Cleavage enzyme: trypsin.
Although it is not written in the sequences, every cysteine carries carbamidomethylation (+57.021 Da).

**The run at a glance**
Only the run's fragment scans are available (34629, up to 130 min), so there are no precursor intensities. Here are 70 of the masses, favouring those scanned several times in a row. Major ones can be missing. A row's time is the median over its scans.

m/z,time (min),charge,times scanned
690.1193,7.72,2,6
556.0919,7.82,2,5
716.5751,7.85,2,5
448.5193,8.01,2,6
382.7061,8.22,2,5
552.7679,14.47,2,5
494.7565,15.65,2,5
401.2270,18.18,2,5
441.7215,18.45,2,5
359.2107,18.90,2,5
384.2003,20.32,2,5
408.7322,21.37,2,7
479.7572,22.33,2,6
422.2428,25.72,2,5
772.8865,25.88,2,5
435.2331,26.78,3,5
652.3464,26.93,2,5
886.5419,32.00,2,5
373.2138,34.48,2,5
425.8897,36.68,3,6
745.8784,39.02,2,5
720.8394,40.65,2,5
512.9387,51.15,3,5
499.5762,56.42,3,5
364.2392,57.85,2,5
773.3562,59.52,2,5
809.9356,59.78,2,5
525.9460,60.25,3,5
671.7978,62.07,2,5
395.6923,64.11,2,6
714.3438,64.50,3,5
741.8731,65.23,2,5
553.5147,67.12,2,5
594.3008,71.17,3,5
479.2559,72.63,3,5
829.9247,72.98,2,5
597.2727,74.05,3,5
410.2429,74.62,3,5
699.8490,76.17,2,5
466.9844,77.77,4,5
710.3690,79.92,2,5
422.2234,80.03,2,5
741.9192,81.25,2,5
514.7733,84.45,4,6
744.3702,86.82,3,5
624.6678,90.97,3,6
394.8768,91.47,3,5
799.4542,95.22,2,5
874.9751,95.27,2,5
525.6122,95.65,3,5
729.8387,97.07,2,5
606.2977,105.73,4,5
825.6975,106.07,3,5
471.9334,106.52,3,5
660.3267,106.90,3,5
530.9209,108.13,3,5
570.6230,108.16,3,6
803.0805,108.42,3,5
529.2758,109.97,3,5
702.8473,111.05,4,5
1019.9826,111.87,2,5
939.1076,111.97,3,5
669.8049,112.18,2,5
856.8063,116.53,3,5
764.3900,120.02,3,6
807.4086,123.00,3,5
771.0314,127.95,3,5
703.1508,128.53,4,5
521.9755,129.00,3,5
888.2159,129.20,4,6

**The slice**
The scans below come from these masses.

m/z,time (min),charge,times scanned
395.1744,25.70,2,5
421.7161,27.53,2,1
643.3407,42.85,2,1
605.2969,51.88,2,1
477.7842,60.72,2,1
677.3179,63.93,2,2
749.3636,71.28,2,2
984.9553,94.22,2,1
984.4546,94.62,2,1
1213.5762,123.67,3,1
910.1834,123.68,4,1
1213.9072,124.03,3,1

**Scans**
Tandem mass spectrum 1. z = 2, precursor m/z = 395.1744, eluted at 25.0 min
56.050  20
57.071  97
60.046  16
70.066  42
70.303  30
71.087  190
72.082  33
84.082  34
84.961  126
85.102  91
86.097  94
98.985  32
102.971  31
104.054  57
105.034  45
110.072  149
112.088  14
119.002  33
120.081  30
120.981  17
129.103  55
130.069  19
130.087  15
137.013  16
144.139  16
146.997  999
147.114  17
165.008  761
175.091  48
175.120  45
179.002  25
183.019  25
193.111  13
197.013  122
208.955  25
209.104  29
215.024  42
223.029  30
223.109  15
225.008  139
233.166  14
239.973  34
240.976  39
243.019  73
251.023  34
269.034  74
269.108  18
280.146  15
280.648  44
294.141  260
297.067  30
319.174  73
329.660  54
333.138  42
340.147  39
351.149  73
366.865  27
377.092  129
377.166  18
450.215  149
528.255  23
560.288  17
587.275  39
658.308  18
Annotated peaks: no ion series assigned
Candidates, best first: no confident match

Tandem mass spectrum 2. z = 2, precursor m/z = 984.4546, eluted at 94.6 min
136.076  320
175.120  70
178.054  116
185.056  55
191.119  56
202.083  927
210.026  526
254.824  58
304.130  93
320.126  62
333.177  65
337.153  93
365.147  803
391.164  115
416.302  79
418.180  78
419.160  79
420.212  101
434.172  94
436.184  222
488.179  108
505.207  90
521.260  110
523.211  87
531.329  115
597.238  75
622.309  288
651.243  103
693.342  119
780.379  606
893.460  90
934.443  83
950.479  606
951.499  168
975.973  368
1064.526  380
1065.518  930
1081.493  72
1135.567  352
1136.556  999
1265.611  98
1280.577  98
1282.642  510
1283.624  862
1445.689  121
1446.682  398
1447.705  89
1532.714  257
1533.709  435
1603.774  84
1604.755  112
Annotated peaks: imm(Y) (136.076), b2-NH3 (185.056), b2 (202.083), y3 (333.177), a3 (337.153), b3 (365.147), b4-H2O (418.180), b4-NH3 (419.160), y4 (420.212), b4 (436.184), b5-H2O (505.207), y5 (521.260), b5 (523.211), y6 (622.309), y7 (693.342), y8 (780.379), y9 (893.460), y10 (950.479), y11 (1064.526), y12 (1135.567), y13-NH3 (1265.611), y13 (1282.642), y14 (1445.689), y15 (1532.714), y15 13C (1533.709), y16 (1603.774)
Candidates, best first:
1) SNYASYFANGISATTSGEK 99%

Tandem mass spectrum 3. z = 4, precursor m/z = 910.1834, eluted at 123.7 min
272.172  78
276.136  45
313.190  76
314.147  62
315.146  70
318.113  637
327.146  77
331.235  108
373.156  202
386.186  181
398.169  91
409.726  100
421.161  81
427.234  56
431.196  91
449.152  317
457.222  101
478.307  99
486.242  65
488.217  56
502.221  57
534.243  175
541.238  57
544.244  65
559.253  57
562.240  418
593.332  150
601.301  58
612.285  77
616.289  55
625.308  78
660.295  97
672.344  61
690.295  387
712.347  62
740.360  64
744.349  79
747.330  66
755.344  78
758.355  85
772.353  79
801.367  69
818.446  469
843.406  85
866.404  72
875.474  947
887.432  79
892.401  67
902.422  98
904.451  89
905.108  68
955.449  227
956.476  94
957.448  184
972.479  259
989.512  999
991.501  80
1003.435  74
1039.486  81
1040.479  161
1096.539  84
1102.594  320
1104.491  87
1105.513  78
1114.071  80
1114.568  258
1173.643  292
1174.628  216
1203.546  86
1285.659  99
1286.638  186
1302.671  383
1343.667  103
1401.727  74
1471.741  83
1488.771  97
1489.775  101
Annotated peaks: int. IAQ (313.190), int. QGQ (314.147), int. QW (315.146), b3 (318.113), y3 (331.235), int. AQW (386.186), int. GPQD (398.169), y7++ (409.726), a4 (421.161), int. IQGQ (427.234), b4 (449.152), int. AQWA (457.222), y4 (478.307), y9-H2O++ (486.242), int. DMIQ (488.217), a5 (534.243), b5 (562.240), y5 (593.332), int. PQDFI (601.301), b6 (690.295), b7 (747.330), y7 (818.446), y8 (875.474), y9-NH3 (972.479), y9 (989.512), b9 (1003.435), y10 (1102.594), b10 (1104.491), y11 (1173.643), y12-NH3 (1285.659), y12 (1302.671), y13 (1401.727), y14-NH3 (1471.741), y14 (1488.771), y14 13C (1489.775)
Candidates, best first:
1) AMDMIQGQQTSGACTIAQWASVEALNGPQDFIAK 99%

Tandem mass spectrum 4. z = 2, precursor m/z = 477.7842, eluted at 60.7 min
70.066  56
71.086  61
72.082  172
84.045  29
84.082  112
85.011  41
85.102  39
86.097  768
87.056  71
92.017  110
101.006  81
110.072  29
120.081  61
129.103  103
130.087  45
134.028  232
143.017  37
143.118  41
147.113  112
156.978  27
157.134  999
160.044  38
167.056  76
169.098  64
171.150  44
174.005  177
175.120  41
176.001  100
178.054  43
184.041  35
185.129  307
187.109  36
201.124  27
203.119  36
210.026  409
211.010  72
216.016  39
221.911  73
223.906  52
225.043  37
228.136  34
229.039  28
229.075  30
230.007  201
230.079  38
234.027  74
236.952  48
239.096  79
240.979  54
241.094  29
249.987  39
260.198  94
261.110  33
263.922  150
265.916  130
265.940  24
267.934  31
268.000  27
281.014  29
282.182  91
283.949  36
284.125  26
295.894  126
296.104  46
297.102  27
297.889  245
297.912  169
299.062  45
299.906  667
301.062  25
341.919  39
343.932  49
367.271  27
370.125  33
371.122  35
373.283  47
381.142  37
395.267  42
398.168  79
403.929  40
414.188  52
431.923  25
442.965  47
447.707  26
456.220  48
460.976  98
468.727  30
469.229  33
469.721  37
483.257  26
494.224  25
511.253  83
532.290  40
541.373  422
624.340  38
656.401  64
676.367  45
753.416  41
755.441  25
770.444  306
Annotated peaks: imm(P) (70.066), imm(K-NH3) (84.082), imm(L/I) (86.097), imm(N) (87.056), y1-H2O (129.103), y1-NH3 (130.087), y1 (147.113), a2 (157.134), b2 (185.129), y2 (260.198), int. PAI (282.182), int. DPA (284.125), y3 (373.283), int. PAIL (395.267), int. NDPA (398.168), a5 (483.257), b5-NH3 (494.224), b5 (511.253), y5 (541.373), y6 (656.401), y7-NH3 (753.416), y7 (770.444)
Candidates, best first:
1) ALNDPAILK 99%

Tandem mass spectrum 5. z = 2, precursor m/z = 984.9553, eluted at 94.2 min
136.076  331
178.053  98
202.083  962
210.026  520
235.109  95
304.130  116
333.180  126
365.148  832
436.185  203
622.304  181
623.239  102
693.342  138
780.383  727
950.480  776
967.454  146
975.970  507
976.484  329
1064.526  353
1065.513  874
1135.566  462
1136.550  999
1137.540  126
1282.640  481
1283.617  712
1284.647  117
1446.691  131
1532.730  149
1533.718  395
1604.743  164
Against scan 2, the neutral mass is about 1.00 Da heavier. The peaks in common include that scan's b2, b3, b4, y3, y6, y7, y8 and y10. Shifted by that mass: scan 2's y11 to 1065.513, y12 to 1136.550, y13 to 1283.617, y14 to 1446.691, y15 to 1533.718.
Annotated peaks: imm(Y) (136.076), b2 (202.083), int. YA (235.109), y3 (333.180), b3 (365.148), b4 (436.185), y6 (622.304), y7 (693.342), y8 (780.383), y10 (950.480), y11 (1065.513), y12 (1136.550), y13 (1283.617), y14 (1446.691), y15 (1533.718), y16 (1604.743)
Candidates, best first:
1) SNYASYFAN[+0.9840]GISATTSGEK 50%
2) SNYASYFANGISATTSGEK selected as M+1 35%

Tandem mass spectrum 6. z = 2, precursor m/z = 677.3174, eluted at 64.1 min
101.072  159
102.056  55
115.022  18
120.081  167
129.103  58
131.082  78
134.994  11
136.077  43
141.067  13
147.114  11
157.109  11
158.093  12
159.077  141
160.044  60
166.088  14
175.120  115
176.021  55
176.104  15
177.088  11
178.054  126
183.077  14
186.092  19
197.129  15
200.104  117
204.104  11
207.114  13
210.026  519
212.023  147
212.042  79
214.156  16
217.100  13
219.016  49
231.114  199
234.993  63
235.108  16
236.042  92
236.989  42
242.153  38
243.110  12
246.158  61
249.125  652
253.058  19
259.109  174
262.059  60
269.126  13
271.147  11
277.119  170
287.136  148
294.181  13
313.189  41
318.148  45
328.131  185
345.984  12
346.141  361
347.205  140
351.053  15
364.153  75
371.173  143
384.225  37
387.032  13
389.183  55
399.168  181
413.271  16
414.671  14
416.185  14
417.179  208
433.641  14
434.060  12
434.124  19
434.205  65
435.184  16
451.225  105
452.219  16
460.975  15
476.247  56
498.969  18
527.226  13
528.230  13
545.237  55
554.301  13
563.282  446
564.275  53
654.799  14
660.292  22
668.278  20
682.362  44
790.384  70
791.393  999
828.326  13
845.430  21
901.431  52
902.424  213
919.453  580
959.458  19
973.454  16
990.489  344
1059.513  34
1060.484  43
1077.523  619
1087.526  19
Annotated peaks: imm(Q) (101.072), a1 (102.056), imm(F) (120.081), int. SA-CO (131.082), int. SA-H2O (141.067), y1-H2O (157.109), y1-NH3 (158.093), int. SA (159.077), y1 (175.120), int. AQ (200.104), int. FS-CO (207.114), int. QI-CO (214.156), int. FS-H2O (217.100), int. FS (235.108), int. QI (242.153), y2 (246.158), a2 (249.125), b2-H2O (259.109), int. SAQ-H2O (269.126), b2 (277.119), int. SAQ (287.136), int. AQI (313.189), b3-H2O (346.141), y3 (347.205), b3 (364.153), b4-H2O (417.179), int. FSAQ (434.205), y8-H2O++ (451.225), y4 (476.247), b5-H2O (545.237), y5 (563.282), y6-H2O (660.292), y7 (791.393), y8-NH3 (902.424), y8 (919.453), y9-NH3 (973.454), y9 (990.489), y10-H2O (1059.513), y10 (1077.523)
Candidates, best first:
1) EFSAQIDSETAR 99%

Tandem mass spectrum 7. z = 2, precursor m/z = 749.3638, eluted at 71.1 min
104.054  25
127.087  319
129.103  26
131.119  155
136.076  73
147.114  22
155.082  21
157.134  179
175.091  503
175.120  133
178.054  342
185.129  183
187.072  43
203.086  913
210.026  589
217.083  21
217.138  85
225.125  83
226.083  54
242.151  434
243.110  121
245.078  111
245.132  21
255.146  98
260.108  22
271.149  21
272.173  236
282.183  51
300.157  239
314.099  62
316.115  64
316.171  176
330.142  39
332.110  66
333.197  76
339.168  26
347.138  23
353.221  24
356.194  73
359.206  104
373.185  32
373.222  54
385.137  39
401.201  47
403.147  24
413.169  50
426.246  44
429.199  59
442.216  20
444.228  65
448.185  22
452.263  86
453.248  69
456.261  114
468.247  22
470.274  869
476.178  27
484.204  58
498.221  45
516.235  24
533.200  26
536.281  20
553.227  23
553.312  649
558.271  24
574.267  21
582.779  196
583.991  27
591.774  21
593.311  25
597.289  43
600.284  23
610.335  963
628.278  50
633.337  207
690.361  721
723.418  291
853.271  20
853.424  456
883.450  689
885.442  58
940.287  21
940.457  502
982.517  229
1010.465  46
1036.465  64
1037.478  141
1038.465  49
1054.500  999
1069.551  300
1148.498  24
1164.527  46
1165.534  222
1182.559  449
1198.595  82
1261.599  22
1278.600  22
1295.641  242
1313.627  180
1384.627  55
Annotated peaks: imm(M) (104.054), imm(Y) (136.076), a2 (175.091), y1 (175.120), b2 (203.086), int. ML-CO (217.138), int. LQ (242.151), int. QN (243.110), int. ML (245.132), y2-NH3 (255.146), y2 (272.173), b3 (316.171), int. QNS (330.142), y3-NH3 (356.194), y3 (373.222), b4 (444.228), y4-H2O (452.263), y4-NH3 (453.248), y4 (470.274), b5 (558.271), y10-H2O++ (582.779), b6-NH3 (628.278), y5 (633.337), y6 (690.361), y7 (853.424), y8 (940.457), y9-NH3 (1037.478), y9 (1054.500), y10-NH3 (1165.534), y10 (1182.559), y11 (1295.641)
Candidates, best first:
1) AMLQNSYGYPTPR 99%
Likely also present: LADESVCIGPPPSR, 2+, precursor 749.37. Ions: b2 (185.129), b3 (300.157), y3 (359.206), b4 (429.199), y4 (456.261), b5 (516.235), y5 (553.312), y6 (610.335), y7 (723.418), y8 (883.450), y9 (982.517), y10 (1069.551), y11 (1198.595), y12 (1313.627)

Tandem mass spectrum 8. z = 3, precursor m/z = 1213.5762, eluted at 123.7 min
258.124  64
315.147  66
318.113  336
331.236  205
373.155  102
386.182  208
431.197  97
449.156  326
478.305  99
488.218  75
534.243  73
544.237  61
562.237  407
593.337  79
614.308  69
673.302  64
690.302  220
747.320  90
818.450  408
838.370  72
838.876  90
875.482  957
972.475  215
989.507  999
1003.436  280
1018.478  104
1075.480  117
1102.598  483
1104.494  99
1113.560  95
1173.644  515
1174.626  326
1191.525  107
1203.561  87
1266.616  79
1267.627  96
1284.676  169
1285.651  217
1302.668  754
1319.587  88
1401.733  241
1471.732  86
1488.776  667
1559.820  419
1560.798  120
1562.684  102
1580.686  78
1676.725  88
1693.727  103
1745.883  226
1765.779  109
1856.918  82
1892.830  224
Annotated peaks: int. WA (258.124), int. QW (315.147), b3 (318.113), y3 (331.236), int. AQW (386.182), b4 (449.156), y4 (478.305), int. DMIQ (488.218), a5 (534.243), b5 (562.237), y5 (593.337), b6 (690.302), b7 (747.320), y7 (818.450), y9-NH3 (972.475), y9 (989.507), b9 (1003.436), y10 (1102.598), b10 (1104.494), y11 (1173.644), b11 (1191.525), y24++ (1267.627), y12-H2O (1284.676), y12-NH3 (1285.651), y12 (1302.668), b13 (1319.587), y13 (1401.733), y14-NH3 (1471.732), y14 (1488.776), y15 (1559.820), b16-NH3 (1676.725), b16 (1693.727), y16 (1745.883), y17-NH3 (1856.918), b18 (1892.830)
Candidates, best first:
1) AMDMIQGQQTSGACTIAQWASVEALNGPQDFIAK selected as M+1 99%

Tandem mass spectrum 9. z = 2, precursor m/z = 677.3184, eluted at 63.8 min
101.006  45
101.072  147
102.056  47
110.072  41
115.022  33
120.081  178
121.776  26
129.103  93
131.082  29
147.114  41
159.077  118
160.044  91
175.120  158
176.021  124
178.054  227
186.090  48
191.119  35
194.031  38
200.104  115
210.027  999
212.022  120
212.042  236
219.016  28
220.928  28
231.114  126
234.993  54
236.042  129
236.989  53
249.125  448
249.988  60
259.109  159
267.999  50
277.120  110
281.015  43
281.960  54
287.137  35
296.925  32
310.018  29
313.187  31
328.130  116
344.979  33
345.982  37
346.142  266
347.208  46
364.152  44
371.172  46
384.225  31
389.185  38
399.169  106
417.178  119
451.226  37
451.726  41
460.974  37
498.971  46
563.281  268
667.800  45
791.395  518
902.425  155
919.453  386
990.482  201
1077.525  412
The same precursor as scan 6 and at about the same time. Shared peaks include that scan's b3, y1, y3, y5, y7, y8, y9 and y10.
Annotated peaks: imm(Q) (101.072), a1 (102.056), imm(F) (120.081), int. SA-CO (131.082), int. SA (159.077), y1 (175.120), int. AQ (200.104), a2 (249.125), b2-H2O (259.109), b2 (277.120), int. SAQ (287.137), int. AQI (313.187), b3-H2O (346.142), y3 (347.208), b3 (364.152), b4-H2O (417.178), y8-H2O++ (451.226), y8-H2O++ 13C (451.726), y5 (563.281), y7 (791.395), y8-NH3 (902.425), y8 (919.453), y9 (990.482), y10 (1077.525)
Candidates, best first:
1) EFSAQIDSETAR 99%

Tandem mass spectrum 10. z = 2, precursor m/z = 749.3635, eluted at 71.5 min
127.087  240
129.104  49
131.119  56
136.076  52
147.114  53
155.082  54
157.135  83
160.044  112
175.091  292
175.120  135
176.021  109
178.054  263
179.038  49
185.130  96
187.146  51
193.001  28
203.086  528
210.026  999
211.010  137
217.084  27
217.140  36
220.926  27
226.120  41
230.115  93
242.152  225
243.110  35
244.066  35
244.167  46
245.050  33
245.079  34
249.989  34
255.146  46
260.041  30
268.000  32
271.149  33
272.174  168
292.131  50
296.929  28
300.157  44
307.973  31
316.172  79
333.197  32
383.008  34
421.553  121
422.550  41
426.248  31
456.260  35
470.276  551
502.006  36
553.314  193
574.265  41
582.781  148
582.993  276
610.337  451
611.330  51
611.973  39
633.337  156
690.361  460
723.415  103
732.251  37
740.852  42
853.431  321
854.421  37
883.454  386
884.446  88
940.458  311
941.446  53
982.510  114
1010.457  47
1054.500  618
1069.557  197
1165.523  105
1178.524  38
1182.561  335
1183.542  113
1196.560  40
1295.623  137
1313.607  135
Same precursor as scan 7 and at about the same time. Recurring here: scan 7's y2, y4, y5, y6, y7, y8, y9 and y10.
Annotated peaks: imm(Y) (136.076), a2 (175.091), y1 (175.120), b2 (203.086), int. LQ (242.152), int. QN (243.110), y2-NH3 (255.146), y2 (272.174), b3 (316.172), y4 (470.276), y10-H2O++ (582.781), y5 (633.337), y6 (690.361), prec-NH3++ (740.852), y7 (853.431), y8 (940.458), b9-H2O (1010.457), y9 (1054.500), y10-NH3 (1165.523), y10 (1182.561)
Candidates, best first:
1) AMLQNSYGYPTPR 99%

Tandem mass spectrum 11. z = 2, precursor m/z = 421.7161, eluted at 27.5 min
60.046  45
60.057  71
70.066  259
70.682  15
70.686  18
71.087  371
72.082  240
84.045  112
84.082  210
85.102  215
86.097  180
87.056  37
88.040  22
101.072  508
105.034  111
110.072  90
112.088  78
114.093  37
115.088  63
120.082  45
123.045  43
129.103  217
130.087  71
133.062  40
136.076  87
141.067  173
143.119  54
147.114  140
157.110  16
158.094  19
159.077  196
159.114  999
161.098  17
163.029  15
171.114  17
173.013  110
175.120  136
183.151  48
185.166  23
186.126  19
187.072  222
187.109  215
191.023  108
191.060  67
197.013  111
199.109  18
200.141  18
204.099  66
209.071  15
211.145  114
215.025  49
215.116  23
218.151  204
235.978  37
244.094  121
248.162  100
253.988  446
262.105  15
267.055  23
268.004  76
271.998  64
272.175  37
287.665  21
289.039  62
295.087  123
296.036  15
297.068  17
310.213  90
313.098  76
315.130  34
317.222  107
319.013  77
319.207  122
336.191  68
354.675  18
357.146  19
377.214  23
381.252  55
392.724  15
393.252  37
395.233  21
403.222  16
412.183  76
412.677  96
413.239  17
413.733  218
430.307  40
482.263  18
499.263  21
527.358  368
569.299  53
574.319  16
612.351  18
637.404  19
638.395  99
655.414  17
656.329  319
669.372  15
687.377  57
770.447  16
Annotated peaks: a1 (60.046), imm(V) (72.082), imm(K-NH3) (84.082), imm(F) (120.082), y1-H2O (129.103), y1-NH3 (130.087), y1 (147.114), a2 (159.114), b2 (187.109), int. SSS-H2O (244.094), y2 (248.162), int. SSS (262.105), y3 (395.233), y4 (482.263), y5 (569.299), y6 (656.329)
Candidates, best first:
1) SVSSSFTK 99%

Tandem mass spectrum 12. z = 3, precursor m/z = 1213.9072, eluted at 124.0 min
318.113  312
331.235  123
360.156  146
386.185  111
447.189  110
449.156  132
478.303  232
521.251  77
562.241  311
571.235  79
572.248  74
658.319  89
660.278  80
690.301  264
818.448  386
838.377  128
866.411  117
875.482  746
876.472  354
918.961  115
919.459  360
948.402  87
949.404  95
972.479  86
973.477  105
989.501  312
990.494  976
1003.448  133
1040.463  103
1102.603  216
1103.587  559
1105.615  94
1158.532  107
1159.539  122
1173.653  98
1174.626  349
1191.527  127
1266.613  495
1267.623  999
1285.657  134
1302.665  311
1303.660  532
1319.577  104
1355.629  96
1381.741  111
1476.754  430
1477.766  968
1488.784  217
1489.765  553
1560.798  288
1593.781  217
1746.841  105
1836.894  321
Annotated peaks: b3 (318.113), y3 (331.235), int. AQW (386.185), b4 (449.156), y4 (478.303), b5 (562.241), b6 (690.301), y7 (818.448), y9-H2O (972.479), y9-H2O 13C (973.477), y9 (990.494), b9 (1003.448), y10 (1103.587), y11 (1174.626), b11 (1191.527), y12-H2O (1285.657), y12 (1303.660), b13 (1319.577), y14 (1489.765), y15 (1560.798)
Candidates, best first:
1) AMDMIQGQQTSGACTIAQWASVEALN[+0.9840]GPQDFIAK selected as M+1 90%

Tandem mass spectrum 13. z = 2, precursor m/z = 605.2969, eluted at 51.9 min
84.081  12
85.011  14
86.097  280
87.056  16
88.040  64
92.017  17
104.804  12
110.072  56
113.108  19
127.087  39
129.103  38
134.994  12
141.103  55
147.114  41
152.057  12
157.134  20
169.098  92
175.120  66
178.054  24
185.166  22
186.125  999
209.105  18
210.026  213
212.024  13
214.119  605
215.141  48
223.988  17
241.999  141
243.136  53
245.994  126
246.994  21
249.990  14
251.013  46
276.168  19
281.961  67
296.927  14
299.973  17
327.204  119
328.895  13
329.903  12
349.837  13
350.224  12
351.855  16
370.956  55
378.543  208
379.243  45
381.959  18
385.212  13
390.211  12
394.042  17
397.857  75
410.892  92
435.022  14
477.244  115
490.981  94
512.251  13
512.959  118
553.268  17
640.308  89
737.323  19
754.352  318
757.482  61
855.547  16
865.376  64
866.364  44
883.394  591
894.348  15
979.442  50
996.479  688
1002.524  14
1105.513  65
Annotated peaks: imm(L/I) (86.097), a1 (87.056), y1 (175.120), a2 (186.125), b2 (214.119), int. IE-CO (215.141), int. IE (243.136), y2 (276.168), b3 (327.204), y3 (390.211), y4 (477.244), b5-NH3 (553.268), y5 (640.308), y6-NH3 (737.323), y6 (754.352), y7-H2O (865.376), y7-NH3 (866.364), y7 (883.394), y8 (996.479)
Candidates, best first:
1) NVIENYSNTR 99%

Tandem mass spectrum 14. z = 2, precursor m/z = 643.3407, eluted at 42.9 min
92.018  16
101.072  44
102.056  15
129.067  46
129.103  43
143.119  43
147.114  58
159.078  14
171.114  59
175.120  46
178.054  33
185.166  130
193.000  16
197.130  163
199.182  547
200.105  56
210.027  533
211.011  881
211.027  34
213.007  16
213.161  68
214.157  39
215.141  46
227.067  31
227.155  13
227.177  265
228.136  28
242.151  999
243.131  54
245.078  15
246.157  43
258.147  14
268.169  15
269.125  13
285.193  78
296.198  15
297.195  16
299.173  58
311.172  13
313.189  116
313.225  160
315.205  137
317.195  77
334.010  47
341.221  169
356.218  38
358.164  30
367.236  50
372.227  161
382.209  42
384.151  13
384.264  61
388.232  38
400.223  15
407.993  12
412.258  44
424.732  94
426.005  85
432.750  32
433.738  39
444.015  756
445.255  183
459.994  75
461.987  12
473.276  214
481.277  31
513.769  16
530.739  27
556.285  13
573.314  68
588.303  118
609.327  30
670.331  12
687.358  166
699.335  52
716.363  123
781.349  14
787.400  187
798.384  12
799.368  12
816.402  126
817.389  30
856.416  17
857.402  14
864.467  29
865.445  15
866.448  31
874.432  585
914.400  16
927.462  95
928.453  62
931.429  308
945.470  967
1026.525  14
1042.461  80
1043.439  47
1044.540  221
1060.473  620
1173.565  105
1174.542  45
Annotated peaks: a2 (101.072), b2 (129.067), y1-H2O (129.103), y1 (147.114), a3 (214.157), b3 (242.151), int. VAS (258.147), y3-H2O (297.195), a4 (313.225), y3 (315.205), b4 (341.221), y4 (372.227), a5 (384.264), b5 (412.258), y5 (473.276), b6-H2O (481.277), y11-H2O++ (513.769), y6 (588.303), y7-NH3 (699.335), y7 (716.363), y8 (787.400), y9-H2O (856.416), y9-NH3 (857.402), y9 (874.432), y10-H2O (927.462), y10 (945.470), y11-H2O (1026.525), y11 (1044.540)
Candidates, best first:
1) GALVASAQDTGPAK 99%

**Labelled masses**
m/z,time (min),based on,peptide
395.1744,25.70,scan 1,unknown
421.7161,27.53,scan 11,SVSSSFTK
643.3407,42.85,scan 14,GALVASAQDTGPAK
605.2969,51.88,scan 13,NVIENYSNTR
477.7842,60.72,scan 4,ALNDPAILK
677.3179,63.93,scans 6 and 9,EFSAQIDSETAR
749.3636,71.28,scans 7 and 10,AMLQNSYGYPTPR
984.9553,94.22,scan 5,SNYASYFAN[+0.9840]GISATTSGEK (uncertain)
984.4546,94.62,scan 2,SNYASYFANGISATTSGEK
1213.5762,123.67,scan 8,AMDMIQGQQTSGACTIAQWASVEALNGPQDFIAK selected as M+1
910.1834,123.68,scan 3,AMDMIQGQQTSGACTIAQWASVEALNGPQDFIAK
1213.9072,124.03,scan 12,AMDMIQGQQTSGACTIAQWASVEALN[+0.9840]GPQDFIAK selected as M+1